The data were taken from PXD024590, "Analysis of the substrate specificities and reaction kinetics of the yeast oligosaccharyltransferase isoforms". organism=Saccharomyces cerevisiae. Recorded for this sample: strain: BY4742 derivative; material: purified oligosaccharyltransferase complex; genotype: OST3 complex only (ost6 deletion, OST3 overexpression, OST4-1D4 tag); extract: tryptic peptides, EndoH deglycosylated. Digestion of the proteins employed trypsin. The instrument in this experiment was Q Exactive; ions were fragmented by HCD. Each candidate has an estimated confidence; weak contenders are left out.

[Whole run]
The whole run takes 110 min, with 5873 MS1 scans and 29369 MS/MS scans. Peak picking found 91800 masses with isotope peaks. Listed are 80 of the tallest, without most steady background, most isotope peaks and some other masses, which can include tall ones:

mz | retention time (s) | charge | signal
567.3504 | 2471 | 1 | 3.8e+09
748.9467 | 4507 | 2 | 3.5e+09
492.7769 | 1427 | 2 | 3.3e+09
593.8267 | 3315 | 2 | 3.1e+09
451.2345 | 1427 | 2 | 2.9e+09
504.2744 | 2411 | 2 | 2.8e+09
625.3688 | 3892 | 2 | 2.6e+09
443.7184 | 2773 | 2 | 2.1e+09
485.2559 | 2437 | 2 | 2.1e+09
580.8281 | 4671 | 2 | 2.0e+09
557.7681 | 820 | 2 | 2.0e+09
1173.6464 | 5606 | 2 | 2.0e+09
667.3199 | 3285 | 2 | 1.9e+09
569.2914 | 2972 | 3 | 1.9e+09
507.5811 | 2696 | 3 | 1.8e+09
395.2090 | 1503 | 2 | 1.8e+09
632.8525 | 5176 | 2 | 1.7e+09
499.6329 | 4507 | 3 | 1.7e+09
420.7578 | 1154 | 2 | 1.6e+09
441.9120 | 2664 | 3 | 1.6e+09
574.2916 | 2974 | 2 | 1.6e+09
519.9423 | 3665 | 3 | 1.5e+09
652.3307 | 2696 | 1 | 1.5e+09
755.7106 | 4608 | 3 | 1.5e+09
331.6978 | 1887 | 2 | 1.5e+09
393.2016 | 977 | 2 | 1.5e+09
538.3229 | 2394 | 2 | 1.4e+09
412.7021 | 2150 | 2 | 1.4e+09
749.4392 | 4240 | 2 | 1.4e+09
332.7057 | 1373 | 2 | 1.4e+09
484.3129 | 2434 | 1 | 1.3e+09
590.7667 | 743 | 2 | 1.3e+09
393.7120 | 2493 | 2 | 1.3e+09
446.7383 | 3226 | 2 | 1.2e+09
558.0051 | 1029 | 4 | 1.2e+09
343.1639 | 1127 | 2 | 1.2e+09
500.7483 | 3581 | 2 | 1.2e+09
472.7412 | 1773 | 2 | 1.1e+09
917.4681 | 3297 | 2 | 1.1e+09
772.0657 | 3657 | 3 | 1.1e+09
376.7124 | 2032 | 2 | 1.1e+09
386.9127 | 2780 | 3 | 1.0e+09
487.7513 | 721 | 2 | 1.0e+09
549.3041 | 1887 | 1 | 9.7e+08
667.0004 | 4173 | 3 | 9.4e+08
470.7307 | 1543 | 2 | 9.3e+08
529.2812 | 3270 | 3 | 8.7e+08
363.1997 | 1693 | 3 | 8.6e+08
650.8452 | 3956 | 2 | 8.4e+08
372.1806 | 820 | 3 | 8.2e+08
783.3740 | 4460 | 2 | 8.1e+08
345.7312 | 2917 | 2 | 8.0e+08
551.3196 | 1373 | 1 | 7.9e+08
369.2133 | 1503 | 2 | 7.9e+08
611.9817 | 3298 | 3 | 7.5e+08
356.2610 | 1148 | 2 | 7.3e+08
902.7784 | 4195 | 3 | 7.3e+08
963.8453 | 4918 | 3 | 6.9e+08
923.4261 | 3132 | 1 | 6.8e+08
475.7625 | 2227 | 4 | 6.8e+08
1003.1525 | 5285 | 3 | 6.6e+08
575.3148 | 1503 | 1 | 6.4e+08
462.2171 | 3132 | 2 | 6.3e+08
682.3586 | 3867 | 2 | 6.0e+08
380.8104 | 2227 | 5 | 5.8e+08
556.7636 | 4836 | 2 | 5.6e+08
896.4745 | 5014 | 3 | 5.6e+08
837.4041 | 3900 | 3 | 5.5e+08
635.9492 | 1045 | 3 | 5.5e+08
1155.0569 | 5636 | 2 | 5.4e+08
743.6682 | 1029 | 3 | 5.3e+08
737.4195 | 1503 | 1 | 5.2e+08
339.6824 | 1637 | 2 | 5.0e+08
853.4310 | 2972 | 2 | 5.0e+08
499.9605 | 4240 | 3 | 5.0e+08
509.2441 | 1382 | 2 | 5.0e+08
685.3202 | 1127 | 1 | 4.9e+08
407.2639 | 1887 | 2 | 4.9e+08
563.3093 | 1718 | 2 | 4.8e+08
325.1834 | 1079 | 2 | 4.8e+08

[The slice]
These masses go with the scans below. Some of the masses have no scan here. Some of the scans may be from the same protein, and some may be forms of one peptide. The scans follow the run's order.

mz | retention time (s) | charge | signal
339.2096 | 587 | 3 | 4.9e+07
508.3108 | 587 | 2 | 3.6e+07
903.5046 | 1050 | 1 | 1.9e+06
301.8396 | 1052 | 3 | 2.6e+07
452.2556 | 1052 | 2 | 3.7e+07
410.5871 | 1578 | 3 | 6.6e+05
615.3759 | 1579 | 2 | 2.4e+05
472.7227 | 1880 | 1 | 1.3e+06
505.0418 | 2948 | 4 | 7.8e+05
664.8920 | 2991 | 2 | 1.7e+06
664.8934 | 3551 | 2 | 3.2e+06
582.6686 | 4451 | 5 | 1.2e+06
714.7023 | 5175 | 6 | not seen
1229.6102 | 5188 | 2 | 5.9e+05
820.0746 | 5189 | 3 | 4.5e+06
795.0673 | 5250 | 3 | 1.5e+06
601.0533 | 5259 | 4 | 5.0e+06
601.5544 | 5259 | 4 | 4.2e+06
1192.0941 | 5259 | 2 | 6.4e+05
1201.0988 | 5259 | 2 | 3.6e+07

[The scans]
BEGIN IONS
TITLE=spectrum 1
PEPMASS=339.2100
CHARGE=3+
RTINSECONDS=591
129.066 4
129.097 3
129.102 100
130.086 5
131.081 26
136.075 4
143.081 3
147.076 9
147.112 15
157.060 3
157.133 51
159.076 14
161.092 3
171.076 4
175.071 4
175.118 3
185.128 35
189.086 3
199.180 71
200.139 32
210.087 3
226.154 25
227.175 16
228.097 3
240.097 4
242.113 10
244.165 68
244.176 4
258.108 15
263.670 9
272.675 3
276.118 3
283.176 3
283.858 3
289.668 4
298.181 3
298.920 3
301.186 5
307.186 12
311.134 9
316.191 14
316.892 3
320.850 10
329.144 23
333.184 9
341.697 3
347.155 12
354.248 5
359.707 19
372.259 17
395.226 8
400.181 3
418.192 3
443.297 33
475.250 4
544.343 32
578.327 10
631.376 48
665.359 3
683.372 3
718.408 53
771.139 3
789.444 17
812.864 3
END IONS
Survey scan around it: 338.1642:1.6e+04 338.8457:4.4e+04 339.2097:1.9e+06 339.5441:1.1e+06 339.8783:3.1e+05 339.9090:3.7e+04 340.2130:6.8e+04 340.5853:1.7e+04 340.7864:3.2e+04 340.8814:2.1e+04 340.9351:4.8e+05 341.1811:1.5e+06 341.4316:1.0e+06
Assigned peaks: 147.112 = y1 +K, 244.165 = y2 +P, 372.259 = y3 +K, 443.297 = y4 +A, 544.343 = y5 +T, 272.675 = y5^2, 631.376 = y6 +S, 316.191 = y6^2, 718.408 = y7 +S, 359.707 = y7^2, 789.444 = y8 +A, 395.226 = y8^2, 227.175 = b2 +IL, 129.102 = y1-H2O, 130.086 = y1-NH3, 226.154 = y2-H2O, 354.248 = y3-H2O, 263.670 = y5-H2O^2, 307.186 = y6-H2O^2, 199.180 = a2, 131.081 = AS-CO internal, 147.076 = SS-CO internal, 157.060 = SS-H2O internal, 157.133 = LA-CO internal, 159.076 = AS internal, 161.092 = ST-CO internal, 171.076 = ST-H2O internal, 175.071 = SS internal, 185.128 = LA internal, 189.086 = ST internal, 200.139 = AK internal, 258.108 = SST-H2O internal, 276.118 = SST internal, 283.176 = TAK-H2O internal, 301.186 = TAK internal, 347.155 = ASST internal
Peptide: ILASSTAKPK [firm, 99%]
From: Dolichyl-diphosphooligosaccharide--protein glycosyltransferase subunit SWP1 (SWP1, Q02795)

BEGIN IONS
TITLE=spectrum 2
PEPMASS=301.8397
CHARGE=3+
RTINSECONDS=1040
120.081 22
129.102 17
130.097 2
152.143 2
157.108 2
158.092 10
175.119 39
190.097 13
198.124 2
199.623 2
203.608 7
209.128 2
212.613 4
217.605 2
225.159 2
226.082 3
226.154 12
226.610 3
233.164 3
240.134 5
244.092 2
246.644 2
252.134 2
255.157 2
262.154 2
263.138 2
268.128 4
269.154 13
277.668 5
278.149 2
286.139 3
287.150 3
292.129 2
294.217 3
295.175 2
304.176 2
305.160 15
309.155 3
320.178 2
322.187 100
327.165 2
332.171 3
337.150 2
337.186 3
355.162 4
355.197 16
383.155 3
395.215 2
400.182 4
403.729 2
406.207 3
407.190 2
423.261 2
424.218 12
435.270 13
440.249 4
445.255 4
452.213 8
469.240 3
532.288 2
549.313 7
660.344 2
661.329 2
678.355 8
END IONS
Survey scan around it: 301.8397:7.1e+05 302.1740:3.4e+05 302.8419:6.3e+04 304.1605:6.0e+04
Assigned peaks: 175.119 = y1 +R, 322.187 = y2 +F, 435.270 = y3 +L, 549.313 = y4 +N, 678.355 = y5 +E, 403.729 = y6^2 +K, 226.154 = b2 +PK, 355.197 = b3 +E, 469.240 = b4 +N, 157.108 = y1-H2O, 158.092 = y1-NH3, 304.176 = y2-H2O, 305.160 = y2-NH3, 532.288 = y4-NH3, 660.344 = y5-H2O, 661.329 = y5-NH3, 395.215 = y6-NH3^2, 209.128 = b2-NH3, 337.186 = b3-H2O, 452.213 = b4-NH3, 226.610 = b4-NH3^2, 226.082 = EN-H2O internal, 244.092 = EN internal, 120.081 = immonium F
Peptide: PKENLFR [firm, 99%]
From: Dolichyl-diphosphooligosaccharide--protein glycosyltransferase subunit SWP1 (SWP1, Q02795)

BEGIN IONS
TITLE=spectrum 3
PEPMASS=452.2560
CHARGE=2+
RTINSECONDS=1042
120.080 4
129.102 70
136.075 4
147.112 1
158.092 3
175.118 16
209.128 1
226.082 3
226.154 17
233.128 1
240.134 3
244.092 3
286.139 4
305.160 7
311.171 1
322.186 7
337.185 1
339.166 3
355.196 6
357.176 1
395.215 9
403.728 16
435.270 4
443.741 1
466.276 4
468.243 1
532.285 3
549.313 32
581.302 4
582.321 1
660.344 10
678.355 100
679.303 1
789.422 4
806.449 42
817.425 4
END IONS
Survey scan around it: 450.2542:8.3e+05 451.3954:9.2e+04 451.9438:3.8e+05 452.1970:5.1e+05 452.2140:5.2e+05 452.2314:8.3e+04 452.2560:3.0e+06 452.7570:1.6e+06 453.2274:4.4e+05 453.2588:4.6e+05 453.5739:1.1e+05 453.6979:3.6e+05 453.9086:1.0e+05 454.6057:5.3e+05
Same neutral mass as scan 2, at another charge and at about the same time. The peaks in common include that scan's b2, b3, y1, y2, y3, y4, y5 and y6^2.
Assigned peaks: 175.118 = y1 +R, 322.186 = y2 +F, 435.270 = y3 +L, 549.313 = y4 +N, 678.355 = y5 +E, 806.449 = y6 +K, 403.728 = y6^2, 226.154 = b2 +PK, 355.196 = b3 +E, 582.321 = b5 +NL, 158.092 = y1-NH3, 305.160 = y2-NH3, 532.285 = y4-NH3, 660.344 = y5-H2O, 789.422 = y6-NH3, 395.215 = y6-NH3^2, 209.128 = b2-NH3, 337.185 = b3-H2O, 443.741 = precursor-NH3^2, 226.082 = EN-H2O internal, 244.092 = EN internal, 339.166 = ENL-H2O internal, 357.176 = ENL internal, 120.080 = immonium F
Peptide: PKENLFR [firm, 99%]
From: Dolichyl-diphosphooligosaccharide--protein glycosyltransferase subunit SWP1 (SWP1, Q02795)

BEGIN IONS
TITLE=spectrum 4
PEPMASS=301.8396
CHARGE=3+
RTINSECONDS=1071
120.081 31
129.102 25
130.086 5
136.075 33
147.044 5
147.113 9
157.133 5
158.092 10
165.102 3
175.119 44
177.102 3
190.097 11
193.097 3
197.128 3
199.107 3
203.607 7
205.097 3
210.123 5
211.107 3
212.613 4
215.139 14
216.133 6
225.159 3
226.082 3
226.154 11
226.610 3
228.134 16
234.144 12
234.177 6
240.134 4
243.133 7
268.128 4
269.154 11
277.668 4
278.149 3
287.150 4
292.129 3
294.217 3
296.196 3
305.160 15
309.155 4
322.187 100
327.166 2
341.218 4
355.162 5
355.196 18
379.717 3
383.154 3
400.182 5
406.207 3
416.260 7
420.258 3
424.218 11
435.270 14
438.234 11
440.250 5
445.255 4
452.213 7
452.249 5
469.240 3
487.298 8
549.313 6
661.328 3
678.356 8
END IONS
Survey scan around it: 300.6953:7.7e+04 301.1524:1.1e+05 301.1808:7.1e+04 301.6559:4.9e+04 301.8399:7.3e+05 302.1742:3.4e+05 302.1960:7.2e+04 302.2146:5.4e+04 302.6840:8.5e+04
Same precursor as scan 2. The peaks in common include that scan's b2, b3, b4, y1, y2, y3, y4 and y5.
Assigned peaks: 175.119 = y1 +R, 322.187 = y2 +F, 435.270 = y3 +L, 549.313 = y4 +N, 678.356 = y5 +E, 226.154 = b2 +PK, 355.196 = b3 +E, 469.240 = b4 +N, 158.092 = y1-NH3, 305.160 = y2-NH3, 661.328 = y5-NH3, 452.213 = b4-NH3, 226.610 = b4-NH3^2, 228.134 = NL internal, 120.081 = immonium F
Peptide: PKENLFR [firm, 99%]
From: Dolichyl-diphosphooligosaccharide--protein glycosyltransferase subunit SWP1 (SWP1, Q02795)

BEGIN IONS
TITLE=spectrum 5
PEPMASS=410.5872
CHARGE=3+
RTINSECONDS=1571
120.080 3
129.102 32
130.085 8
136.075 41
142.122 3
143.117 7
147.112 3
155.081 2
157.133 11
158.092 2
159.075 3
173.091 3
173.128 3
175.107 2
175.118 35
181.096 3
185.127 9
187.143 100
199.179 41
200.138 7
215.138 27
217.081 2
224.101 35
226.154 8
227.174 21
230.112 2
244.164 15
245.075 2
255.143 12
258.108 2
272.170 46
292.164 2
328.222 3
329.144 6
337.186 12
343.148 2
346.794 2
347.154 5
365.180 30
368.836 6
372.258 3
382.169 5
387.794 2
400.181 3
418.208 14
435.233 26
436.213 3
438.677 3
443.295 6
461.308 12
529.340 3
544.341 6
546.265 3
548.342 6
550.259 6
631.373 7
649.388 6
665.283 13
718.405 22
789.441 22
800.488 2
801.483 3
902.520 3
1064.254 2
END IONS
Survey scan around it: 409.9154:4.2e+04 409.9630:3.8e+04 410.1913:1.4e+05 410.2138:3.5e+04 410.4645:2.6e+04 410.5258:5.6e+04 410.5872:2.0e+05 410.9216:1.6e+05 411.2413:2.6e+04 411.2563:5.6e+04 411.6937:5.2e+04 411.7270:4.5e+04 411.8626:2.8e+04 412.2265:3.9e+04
Against scan 1, this peptide measures about 214.13 Da heavier. Shared peaks include scan 1's y1, y2, y3, y4, y5, y6, y7 and y8.
Assigned peaks: 147.112 = y1 +K, 244.164 = y2 +P, 372.258 = y3 +K, 443.295 = y4 +A, 544.341 = y5 +T, 631.373 = y6 +S, 718.405 = y7 +S, 789.441 = y8 +A, 902.520 = y9 +L, 215.138 = b2 +TL, 328.222 = b3 +I, 129.102 = y1-H2O, 130.085 = y1-NH3, 226.154 = y2-H2O, 187.143 = a2, 347.154 = ASST internal
Peptide: TLILASSTAKPK [firm, 99%]
From: Dolichyl-diphosphooligosaccharide--protein glycosyltransferase subunit SWP1 (SWP1, Q02795)

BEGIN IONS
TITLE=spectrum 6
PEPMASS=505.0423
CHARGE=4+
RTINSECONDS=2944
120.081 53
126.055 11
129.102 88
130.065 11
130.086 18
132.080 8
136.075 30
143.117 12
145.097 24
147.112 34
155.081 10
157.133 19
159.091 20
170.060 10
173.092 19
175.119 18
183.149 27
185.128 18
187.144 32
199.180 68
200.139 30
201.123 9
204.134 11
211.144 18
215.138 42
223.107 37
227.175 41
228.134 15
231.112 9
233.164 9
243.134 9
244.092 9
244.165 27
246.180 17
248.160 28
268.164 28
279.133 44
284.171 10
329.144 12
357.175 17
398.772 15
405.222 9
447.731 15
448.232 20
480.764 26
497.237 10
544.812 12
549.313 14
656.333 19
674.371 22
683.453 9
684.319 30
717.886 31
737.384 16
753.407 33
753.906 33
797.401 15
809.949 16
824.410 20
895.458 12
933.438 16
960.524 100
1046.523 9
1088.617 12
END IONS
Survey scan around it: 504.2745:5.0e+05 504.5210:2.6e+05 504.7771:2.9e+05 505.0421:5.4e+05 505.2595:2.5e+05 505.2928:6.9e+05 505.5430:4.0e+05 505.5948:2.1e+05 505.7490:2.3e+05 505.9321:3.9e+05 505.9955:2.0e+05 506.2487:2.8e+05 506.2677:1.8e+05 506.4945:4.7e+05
Assigned peaks: 175.119 = y1 +R, 549.313 = y4 +NLF, 960.524 = y7 +PK[+57.0215]E, 480.764 = y7^2, 1088.617 = y8 +K, 544.812 = y8^2, 674.371 = y11^2 +STA, 717.886 = y12^2 +S, 753.407 = y13^2 +A, 809.949 = y14^2 +L, 173.092 = b2 +AT, 155.081 = b2-H2O, 268.164 = b3-H2O, 145.097 = a2, 357.175 = ENL internal, 120.081 = immonium F, 753.906 = y13^2 M+1
Peptide: ATLILASSTAKPK[+57.0215]ENLFR [tentative, 55%]; ATLILASSTAKPKE[+57.0215]NLFR [speculative, 20%]
Too few site-determining ions to place the modification firmly.
From: Dolichyl-diphosphooligosaccharide--protein glycosyltransferase subunit SWP1 (SWP1, Q02795), if the peptide is right

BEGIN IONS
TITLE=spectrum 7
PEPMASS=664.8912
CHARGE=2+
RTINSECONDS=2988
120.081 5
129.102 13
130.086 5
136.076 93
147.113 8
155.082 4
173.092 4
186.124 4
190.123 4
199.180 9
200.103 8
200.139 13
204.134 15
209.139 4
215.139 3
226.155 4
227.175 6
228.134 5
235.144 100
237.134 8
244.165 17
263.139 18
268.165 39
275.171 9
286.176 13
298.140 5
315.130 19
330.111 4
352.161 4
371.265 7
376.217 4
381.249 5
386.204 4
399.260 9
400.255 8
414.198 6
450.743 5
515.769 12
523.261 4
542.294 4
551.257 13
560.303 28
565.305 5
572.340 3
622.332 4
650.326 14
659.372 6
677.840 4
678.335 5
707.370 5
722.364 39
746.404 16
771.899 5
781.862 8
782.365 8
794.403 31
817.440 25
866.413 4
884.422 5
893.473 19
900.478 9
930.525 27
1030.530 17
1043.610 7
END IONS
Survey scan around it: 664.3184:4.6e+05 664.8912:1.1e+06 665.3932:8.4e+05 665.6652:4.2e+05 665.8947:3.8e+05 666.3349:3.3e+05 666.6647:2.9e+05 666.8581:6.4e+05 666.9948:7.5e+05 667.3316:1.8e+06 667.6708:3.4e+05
Against scan 5, this peptide measures about 99.03 Da heavier. The peaks in common include that scan's y1 and y2. Moved by the same mass: scan 5's y7 to 817.440 (y8 here).
Assigned peaks: 147.113 = y1 +K, 244.165 = y2 +P, 400.255 = y3 +K[+27.9949], 572.340 = y5 +TA, 659.372 = y6 +S, 746.404 = y7 +S, 817.440 = y8 +A, 930.525 = y9 +L, 1043.610 = y10 +I, 173.092 = b2 +AT, 286.176 = b3 +L, 399.260 = b4 +I, 129.102 = y1-H2O, 130.086 = y1-NH3, 226.155 = y2-H2O, 155.082 = b2-H2O, 268.165 = b3-H2O, 381.249 = b4-H2O, 371.265 = a4
Peptide: ATLILASSTAK[+27.9949]PK [good, 90%]
From: Dolichyl-diphosphooligosaccharide--protein glycosyltransferase subunit SWP1 (SWP1, Q02795)

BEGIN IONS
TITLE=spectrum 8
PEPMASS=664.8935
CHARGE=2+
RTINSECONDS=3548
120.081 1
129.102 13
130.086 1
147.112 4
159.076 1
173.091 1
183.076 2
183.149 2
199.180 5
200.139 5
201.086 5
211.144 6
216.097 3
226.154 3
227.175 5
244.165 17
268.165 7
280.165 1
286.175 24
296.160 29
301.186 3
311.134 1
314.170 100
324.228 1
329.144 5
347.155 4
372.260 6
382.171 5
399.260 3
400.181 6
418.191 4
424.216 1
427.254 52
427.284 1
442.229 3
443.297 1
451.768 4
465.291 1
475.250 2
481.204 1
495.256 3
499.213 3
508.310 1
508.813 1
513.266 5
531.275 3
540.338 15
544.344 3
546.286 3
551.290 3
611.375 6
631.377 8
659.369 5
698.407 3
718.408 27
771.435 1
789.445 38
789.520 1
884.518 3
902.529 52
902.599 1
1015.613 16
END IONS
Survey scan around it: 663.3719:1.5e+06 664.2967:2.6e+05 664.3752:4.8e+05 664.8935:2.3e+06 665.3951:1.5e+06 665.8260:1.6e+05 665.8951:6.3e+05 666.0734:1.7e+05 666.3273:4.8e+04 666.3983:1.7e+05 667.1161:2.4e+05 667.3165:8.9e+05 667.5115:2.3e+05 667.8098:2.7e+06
Compared with scan 5, this peptide measures about 99.03 Da heavier. Shared peaks include that scan's y2, y3, y4, y5, y6, y7, y8 and y9. Moved by the same mass: that scan's b2 to 314.170 (b3 here), b3 to 427.254 (b4 here).
Assigned peaks: 147.112 = y1 +K, 244.165 = y2 +P, 372.260 = y3 +K, 443.297 = y4 +A, 544.344 = y5 +T, 631.377 = y6 +S, 718.408 = y7 +S, 789.445 = y8 +A, 902.529 = y9 +L, 451.768 = y9^2, 1015.613 = y10 +I, 508.310 = y10^2, 201.086 = b2 +[+27.9949]-AT, 314.170 = b3 +L, 427.254 = b4 +I, 540.338 = b5 +L, 611.375 = b6 +A, 698.407 = b7 +S, 129.102 = y1-H2O, 130.086 = y1-NH3, 226.154 = y2-H2O, 771.435 = y8-H2O, 884.518 = y9-H2O, 183.076 = b2-H2O, 296.160 = b3-H2O, 173.091 = a2, 286.175 = a3, 399.260 = a4, 159.076 = AS internal, 199.180 = LI-CO internal, 200.139 = AK internal, 227.175 = LI internal, 301.186 = TAK internal, 347.155 = ASST internal, 508.813 = y10^2 M+1
Peptide: [+27.9949]-ATLILASSTAKPK [good, 85%]
From: Dolichyl-diphosphooligosaccharide--protein glycosyltransferase subunit SWP1 (SWP1, Q02795)

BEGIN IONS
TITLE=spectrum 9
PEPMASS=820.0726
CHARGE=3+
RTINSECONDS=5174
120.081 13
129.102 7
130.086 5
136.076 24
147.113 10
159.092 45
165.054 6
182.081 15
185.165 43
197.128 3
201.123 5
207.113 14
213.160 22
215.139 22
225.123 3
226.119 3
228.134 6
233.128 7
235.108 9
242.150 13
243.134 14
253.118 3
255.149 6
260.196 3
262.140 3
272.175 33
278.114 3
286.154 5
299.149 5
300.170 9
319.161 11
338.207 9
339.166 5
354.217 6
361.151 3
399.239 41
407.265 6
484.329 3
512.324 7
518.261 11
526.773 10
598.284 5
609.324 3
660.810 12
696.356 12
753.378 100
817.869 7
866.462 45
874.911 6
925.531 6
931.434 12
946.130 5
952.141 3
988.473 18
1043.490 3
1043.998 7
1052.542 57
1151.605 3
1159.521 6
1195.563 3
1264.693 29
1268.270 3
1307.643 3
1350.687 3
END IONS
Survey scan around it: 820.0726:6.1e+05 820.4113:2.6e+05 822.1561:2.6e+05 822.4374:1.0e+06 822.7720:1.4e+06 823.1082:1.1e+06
Assigned peaks: 147.113 = y1 +K, 262.140 = y2 +D, 1159.521 = y10, 817.869 = y14^2, 931.434 = y16^2 +NL, 243.134 = b2 +EI, 129.102 = y1-H2O, 130.086 = y1-NH3, 1043.490 = y18-NH3^2, 225.123 = b2-H2O, 338.207 = b3-H2O, 215.139 = a2, 120.081 = immonium F
Peptide: EILQLNLNFDVDH[+57.0215]SDSSLVDK [speculative, 20%]; EILQLNLNFDVDHSDSSLVD[+57.0215]K [speculative, 10%]
Too few site-determining ions to place the modification firmly.
From: Dolichyl-diphosphooligosaccharide--protein glycosyltransferase subunit SWP1 (SWP1, Q02795), if the peptide is right

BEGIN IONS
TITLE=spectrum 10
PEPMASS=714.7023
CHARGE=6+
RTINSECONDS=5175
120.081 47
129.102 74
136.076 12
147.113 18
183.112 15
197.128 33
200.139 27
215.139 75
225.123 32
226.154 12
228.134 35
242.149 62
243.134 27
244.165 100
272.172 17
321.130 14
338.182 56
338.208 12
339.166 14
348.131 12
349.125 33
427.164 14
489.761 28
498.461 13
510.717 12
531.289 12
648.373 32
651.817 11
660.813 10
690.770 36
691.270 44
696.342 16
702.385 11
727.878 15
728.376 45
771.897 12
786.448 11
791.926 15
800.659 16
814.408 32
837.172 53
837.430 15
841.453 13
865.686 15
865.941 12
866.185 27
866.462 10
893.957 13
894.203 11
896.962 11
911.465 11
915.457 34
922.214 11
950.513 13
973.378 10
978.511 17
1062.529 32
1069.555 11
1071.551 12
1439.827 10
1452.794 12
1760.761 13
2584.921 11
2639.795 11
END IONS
Assigned peaks: 147.113 = y1 +K, 244.165 = y2 +P, 728.376 = y6, 841.453 = y7 +I, 978.511 = y8 +H, 489.761 = y8^2, 727.878 = y12^2, 791.926 = y13^2 +K, 950.513 = y16^2 +FGI, 243.134 = b2 +EI, 129.102 = y1-H2O, 226.154 = y2-H2O, 225.123 = b2-H2O, 338.208 = b3-H2O, 1069.555 = b9-NH3, 215.139 = a2, 1071.551 = precursor^4, 120.081 = immonium F
Peptide: EILQLN[+0.9840]LNFDVDHSDSSLVDKFGIKPEIHHIFHAEPK [tentative, 50%]; EILQLNLN[+0.9840]FDVDHSDSSLVDKFGIKPEIHHIFHAEPK [speculative, 25%]; EILQ[+0.9840]LNLNFDVDHSDSSLVDKFGIKPEIHHIFHAEPK [speculative, 10%]
From: Dolichyl-diphosphooligosaccharide--protein glycosyltransferase subunit SWP1 (SWP1, Q02795)

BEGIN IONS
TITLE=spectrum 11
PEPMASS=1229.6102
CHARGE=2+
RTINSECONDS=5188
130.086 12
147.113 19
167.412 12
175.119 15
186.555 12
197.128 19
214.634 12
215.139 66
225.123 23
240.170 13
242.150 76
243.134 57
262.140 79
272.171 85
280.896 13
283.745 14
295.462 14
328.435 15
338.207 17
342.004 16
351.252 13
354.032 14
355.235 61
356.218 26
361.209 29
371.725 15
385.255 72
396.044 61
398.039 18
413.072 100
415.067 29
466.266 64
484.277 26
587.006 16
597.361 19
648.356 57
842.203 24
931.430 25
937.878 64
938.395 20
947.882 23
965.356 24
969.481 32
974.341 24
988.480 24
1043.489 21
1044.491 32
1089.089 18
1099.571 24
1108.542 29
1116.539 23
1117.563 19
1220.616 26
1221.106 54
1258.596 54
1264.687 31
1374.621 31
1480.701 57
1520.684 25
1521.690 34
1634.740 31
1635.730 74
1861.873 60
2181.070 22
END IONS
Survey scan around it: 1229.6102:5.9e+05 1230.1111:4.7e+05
Assigned peaks: 147.113 = y1 +K, 262.140 = y2 +D, 361.209 = y3 +V, 648.356 = y6 +SSL, 1044.491 = y9 +H[+57.0215]SD, 1258.596 = y11 +VD, 1520.684 = y13 +FD, 1634.740 = y14 +N, 1861.873 = y16 +NL, 931.430 = y16^2, 1108.542 = y19^2 +LQL, 243.134 = b2 +EI, 356.218 = b3 +L, 484.277 = b4 +Q, 597.361 = b5 +L, 130.086 = y1-NH3, 1043.489 = y18-NH3^2, 225.123 = b2-H2O, 338.207 = b3-H2O, 466.266 = b4-H2O, 215.139 = a2, 1221.106 = precursor-NH3^2, 355.235 = ILQ internal, 1521.690 = y13 M+1
Peptide: EILQLNLNFDVDH[+57.0215]SDSSLVDK [tentative, 60%]; EILQLNLNFDVDHSD[+57.0215]SSLVDK [speculative, 15%]
Too few site-determining ions to place the modification firmly.
From: Dolichyl-diphosphooligosaccharide--protein glycosyltransferase subunit SWP1 (SWP1, Q02795), if the peptide is right

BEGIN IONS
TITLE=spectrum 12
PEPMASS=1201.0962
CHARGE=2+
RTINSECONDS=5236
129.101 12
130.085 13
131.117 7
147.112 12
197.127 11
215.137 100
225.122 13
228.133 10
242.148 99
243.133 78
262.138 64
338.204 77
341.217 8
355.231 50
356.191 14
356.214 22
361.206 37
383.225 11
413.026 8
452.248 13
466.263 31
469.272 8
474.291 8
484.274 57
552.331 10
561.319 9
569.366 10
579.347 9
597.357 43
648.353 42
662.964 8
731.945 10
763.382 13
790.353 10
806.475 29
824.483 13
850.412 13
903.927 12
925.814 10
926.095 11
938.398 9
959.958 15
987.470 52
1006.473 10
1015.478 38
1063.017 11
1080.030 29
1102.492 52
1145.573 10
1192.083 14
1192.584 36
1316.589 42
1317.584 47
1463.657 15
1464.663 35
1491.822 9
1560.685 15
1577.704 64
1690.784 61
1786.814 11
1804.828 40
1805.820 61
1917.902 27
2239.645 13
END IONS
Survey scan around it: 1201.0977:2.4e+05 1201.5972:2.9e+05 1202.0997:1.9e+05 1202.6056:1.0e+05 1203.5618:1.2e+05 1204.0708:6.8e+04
Assigned peaks: 147.112 = y1 +K, 262.138 = y2 +D, 361.206 = y3 +V, 474.291 = y4 +L, 561.319 = y5 +S, 648.353 = y6 +S, 763.382 = y7 +D, 850.412 = y8 +S, 987.470 = y9 +H, 1102.492 = y10 +D, 1316.589 = y12 +DV, 1463.657 = y13 +F, 1577.704 = y14 +N, 1690.784 = y15 +L, 1804.828 = y16 +N, 1917.902 = y17 +L, 1080.030 = y19^2 +LQ, 243.133 = b2 +EI, 356.214 = b3 +L, 484.274 = b4 +Q, 597.357 = b5 +L, 824.483 = b7 +NL, 129.101 = y1-H2O, 130.085 = y1-NH3, 1560.685 = y14-NH3, 1786.814 = y16-H2O, 225.122 = b2-H2O, 338.204 = b3-H2O, 466.263 = b4-H2O, 579.347 = b5-H2O, 806.475 = b7-H2O, 215.137 = a2, 569.366 = a5, 1192.083 = precursor-H2O^2, 1192.584 = precursor-NH3^2, 228.133 = LN internal, 242.148 = LQ internal, 341.217 = LNL internal, 355.231 = ILQ internal, 356.191 = QLN internal, 469.272 = LQLN internal, 1317.584 = y12 M+1, 1805.820 = y16 M+1
Peptide: EILQLNLNFDVDHSDSSLVDK [firm, 99%]
From: Dolichyl-diphosphooligosaccharide--protein glycosyltransferase subunit SWP1 (SWP1, Q02795)

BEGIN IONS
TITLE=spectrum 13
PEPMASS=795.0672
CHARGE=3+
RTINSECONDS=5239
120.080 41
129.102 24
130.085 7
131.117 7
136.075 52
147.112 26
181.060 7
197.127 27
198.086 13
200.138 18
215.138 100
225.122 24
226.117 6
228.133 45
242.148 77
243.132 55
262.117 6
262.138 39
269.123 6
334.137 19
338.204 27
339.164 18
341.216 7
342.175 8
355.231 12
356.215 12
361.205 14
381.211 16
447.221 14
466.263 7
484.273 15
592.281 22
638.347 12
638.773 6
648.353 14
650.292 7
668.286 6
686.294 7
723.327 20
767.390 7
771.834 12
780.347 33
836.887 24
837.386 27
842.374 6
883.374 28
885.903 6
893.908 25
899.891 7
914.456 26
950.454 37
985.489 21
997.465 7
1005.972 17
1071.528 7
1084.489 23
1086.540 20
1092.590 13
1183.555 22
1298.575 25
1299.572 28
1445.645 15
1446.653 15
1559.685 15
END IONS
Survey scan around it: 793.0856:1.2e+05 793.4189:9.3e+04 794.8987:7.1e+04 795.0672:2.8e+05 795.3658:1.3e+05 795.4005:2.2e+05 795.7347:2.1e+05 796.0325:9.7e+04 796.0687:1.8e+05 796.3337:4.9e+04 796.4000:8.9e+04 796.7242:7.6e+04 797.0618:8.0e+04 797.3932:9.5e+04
Assigned peaks: 147.112 = y1 +K, 262.138 = y2 +D, 361.205 = y3 +V, 648.353 = y6 +SSL, 1084.489 = y10, 1183.555 = y11 +V, 592.281 = y11^2, 1298.575 = y12 +D, 1445.645 = y13 +F, 723.327 = y13^2, 1559.685 = y14 +N, 780.347 = y14^2, 836.887 = y15^2 +L, 893.908 = y16^2 +N, 950.454 = y17^2 +L, 243.132 = b2 +EI, 356.215 = b3 +L, 484.273 = b4 +Q, 767.390 = b13^2, 129.102 = y1-H2O, 130.085 = y1-NH3, 771.834 = y14-NH3^2, 1005.972 = y18-NH3^2, 225.122 = b2-H2O, 338.204 = b3-H2O, 466.263 = b4-H2O, 215.138 = a2, 200.138 = LN-CO internal, 228.133 = LN internal, 242.148 = LQ internal, 262.117 = NF internal, 341.216 = LNL internal, 342.175 = NLN internal, 355.231 = ILQ internal, 120.080 = immonium F, 837.386 = y15^2 M+1, 1299.572 = y12 M+1, 1446.653 = y13 M+1
Peptide: EILQLNLNFDVD[-18.0106]HSDSSLVDK [tentative, 45%]; EILQLNLNFDVDHSD[-18.0106]SSLVDK [speculative, 35%]
Too few site-determining ions to place the modification firmly.
From: Dolichyl-diphosphooligosaccharide--protein glycosyltransferase subunit SWP1 (SWP1, Q02795)

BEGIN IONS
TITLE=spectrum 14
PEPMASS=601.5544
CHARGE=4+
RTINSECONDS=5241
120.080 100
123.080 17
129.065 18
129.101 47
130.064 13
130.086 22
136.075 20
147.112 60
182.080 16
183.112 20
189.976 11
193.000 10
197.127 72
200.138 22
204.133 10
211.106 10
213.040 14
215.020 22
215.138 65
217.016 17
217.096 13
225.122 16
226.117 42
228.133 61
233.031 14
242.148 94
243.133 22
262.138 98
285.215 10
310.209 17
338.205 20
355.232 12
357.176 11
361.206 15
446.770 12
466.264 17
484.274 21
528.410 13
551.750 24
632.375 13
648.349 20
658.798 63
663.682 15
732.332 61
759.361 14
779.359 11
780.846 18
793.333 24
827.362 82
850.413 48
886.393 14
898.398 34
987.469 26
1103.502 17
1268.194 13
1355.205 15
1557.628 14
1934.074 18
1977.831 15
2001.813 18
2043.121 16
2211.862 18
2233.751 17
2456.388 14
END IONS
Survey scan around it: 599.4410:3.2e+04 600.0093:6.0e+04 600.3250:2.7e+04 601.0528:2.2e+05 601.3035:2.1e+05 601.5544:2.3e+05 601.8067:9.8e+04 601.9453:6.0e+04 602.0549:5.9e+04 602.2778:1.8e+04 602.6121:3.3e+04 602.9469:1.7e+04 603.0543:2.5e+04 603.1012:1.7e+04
Assigned peaks: 147.112 = y1 +K, 262.138 = y2 +D, 361.206 = y3 +V, 648.349 = y6 +SSL, 850.413 = y8 +SD, 987.469 = y9 +H, 551.750 = y10^2 +D, 658.798 = y12^2 +DV, 732.332 = y13^2 +F, 243.133 = b2 +EI, 484.274 = b4 +LQ, 129.101 = y1-H2O, 130.086 = y1-NH3, 780.846 = y14-NH3^2, 225.122 = b2-H2O, 338.205 = b3-H2O, 466.264 = b4-H2O, 215.138 = a2, 200.138 = LN-CO internal, 228.133 = LN internal, 242.148 = LQ internal, 355.232 = ILQ internal, 120.080 = immonium F
Peptide: EILQLNLNFDVDHSDSSLVDK via the M+2 peak [firm, 98%]
From: Dolichyl-diphosphooligosaccharide--protein glycosyltransferase subunit SWP1 (SWP1, Q02795)

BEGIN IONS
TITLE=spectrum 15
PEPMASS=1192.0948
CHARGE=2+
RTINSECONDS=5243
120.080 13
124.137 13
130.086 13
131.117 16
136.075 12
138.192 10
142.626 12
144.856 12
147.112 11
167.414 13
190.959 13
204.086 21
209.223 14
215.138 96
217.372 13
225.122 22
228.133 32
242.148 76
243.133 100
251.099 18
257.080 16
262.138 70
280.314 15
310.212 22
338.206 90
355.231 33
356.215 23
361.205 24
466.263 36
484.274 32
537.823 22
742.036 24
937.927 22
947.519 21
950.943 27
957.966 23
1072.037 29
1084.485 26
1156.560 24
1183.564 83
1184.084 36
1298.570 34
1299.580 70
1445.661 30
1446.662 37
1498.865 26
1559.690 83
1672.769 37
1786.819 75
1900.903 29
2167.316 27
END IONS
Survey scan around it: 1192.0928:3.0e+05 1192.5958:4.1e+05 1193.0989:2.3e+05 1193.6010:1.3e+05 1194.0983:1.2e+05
Assigned peaks: 147.112 = y1 +K, 262.138 = y2 +D, 361.205 = y3 +V, 1084.485 = y10, 1183.564 = y11 +V, 1298.570 = y12 +D, 1445.661 = y13 +F, 1559.690 = y14 +N, 1672.769 = y15 +L, 1786.819 = y16 +N, 243.133 = b2 +EI, 356.215 = b3 +L, 484.274 = b4 +Q, 130.086 = y1-NH3, 225.122 = b2-H2O, 338.206 = b3-H2O, 466.263 = b4-H2O, 215.138 = a2, 228.133 = LN internal, 242.148 = LQ internal, 355.231 = ILQ internal, 120.080 = immonium F, 1446.662 = y13 M+1
Peptide: EILQLNLNFDVD[-18.0106]HSDSSLVDK [speculative, 35%]; EILQLNLNFDVDHSD[-18.0106]SSLVDK [speculative, 35%]
Too few site-determining ions to place the modification firmly.
From: Dolichyl-diphosphooligosaccharide--protein glycosyltransferase subunit SWP1 (SWP1, Q02795), if the peptide is right

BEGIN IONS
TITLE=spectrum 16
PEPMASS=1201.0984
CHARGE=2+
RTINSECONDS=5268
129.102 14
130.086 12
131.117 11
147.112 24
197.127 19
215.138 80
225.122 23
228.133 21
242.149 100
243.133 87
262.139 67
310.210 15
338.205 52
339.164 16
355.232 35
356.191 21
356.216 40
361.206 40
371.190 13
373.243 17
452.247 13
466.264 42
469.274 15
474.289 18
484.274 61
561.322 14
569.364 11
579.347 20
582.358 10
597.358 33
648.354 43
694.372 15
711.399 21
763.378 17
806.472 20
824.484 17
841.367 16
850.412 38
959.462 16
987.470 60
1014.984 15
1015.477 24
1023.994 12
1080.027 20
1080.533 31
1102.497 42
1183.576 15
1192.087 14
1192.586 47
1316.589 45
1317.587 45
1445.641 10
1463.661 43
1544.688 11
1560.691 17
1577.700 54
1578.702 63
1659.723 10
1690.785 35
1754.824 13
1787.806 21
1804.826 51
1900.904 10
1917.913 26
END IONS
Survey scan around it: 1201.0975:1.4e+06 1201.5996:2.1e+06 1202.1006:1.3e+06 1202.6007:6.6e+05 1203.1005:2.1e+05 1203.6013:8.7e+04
The same precursor as scan 12. The peaks in common include scan 12's y10, y12, y13, y14, y15, y16, y17 and y19^2.
Assigned peaks: 147.112 = y1 +K, 262.139 = y2 +D, 361.206 = y3 +V, 474.289 = y4 +L, 561.322 = y5 +S, 648.354 = y6 +S, 763.378 = y7 +D, 850.412 = y8 +S, 987.470 = y9 +H, 1102.497 = y10 +D, 1316.589 = y12 +DV, 1463.661 = y13 +F, 1577.700 = y14 +N, 1690.785 = y15 +L, 1804.826 = y16 +N, 1917.913 = y17 +L, 959.462 = y17^2, 1080.027 = y19^2 +LQ, 243.133 = b2 +EI, 356.216 = b3 +L, 484.274 = b4 +Q, 597.358 = b5 +L, 711.399 = b6 +N, 824.484 = b7 +L, 129.102 = y1-H2O, 130.086 = y1-NH3, 1445.641 = y13-H2O, 1787.806 = y16-NH3, 225.122 = b2-H2O, 338.205 = b3-H2O, 466.264 = b4-H2O, 579.347 = b5-H2O, 694.372 = b6-NH3, 806.472 = b7-H2O, 215.138 = a2, 569.364 = a5, 1192.087 = precursor-H2O^2, 1192.586 = precursor-NH3^2, 228.133 = LN internal, 242.149 = LQ internal, 355.232 = ILQ internal, 356.191 = QLN internal, 469.274 = LQLN internal, 1080.533 = y19^2 M+1, 1317.587 = y12 M+1, 1578.702 = y14 M+1
Peptide: EILQLNLNFDVDHSDSSLVDK [firm, 99%]
From: Dolichyl-diphosphooligosaccharide--protein glycosyltransferase subunit SWP1 (SWP1, Q02795)

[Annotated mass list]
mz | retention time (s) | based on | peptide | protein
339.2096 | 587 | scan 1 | ILASSTAKPK | SWP1
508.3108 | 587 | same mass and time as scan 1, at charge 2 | ILASSTAKPK | SWP1
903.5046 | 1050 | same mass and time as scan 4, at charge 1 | PKENLFR | SWP1
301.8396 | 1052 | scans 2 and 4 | PKENLFR | SWP1
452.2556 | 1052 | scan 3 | PKENLFR | SWP1
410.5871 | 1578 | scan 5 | TLILASSTAKPK | SWP1
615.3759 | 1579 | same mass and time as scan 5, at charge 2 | TLILASSTAKPK | SWP1
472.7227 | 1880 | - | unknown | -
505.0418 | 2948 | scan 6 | ATLILASSTAKPK[+57.0215]ENLFR (uncertain) | SWP1, if the peptide is right
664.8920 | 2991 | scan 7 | ATLILASSTAK[+27.9949]PK | SWP1
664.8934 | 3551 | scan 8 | [+27.9949]-ATLILASSTAKPK | SWP1
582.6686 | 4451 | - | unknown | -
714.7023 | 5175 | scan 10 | EILQLN[+0.9840]LNFDVDHSDSSLVDKFGIKPEIHHIFHAEPK (uncertain) | SWP1
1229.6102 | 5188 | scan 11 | EILQLNLNFDVDH[+57.0215]SDSSLVDK (uncertain) | SWP1, if the peptide is right
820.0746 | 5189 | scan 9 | EILQLNLNFDVDH[+57.0215]SDSSLVDK (only a guess) | SWP1, if the peptide is right
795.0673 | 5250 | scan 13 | EILQLNLNFDVD[-18.0106]HSDSSLVDK (site uncertain) | SWP1
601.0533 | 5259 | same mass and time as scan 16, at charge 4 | EILQLNLNFDVDHSDSSLVDK | SWP1
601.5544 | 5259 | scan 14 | EILQLNLNFDVDHSDSSLVDK via the M+2 peak | SWP1
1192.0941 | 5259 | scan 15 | EILQLNLNFDVD[-18.0106]HSDSSLVDK (only a guess) | SWP1, if the peptide is right
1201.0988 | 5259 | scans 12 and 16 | EILQLNLNFDVDHSDSSLVDK | SWP1

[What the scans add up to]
- Scans 1, 2, 3, 4, 5, 7, 8, 10, 12, 13, 14 and 16: 6 peptides of Dolichyl-diphosphooligosaccharide--protein glycosyltransferase subunit SWP1 (SWP1, Q02795). These scans cover residues 135-189 of its 286 residues. Scans 6, 9, 11 and 15 may belong here too.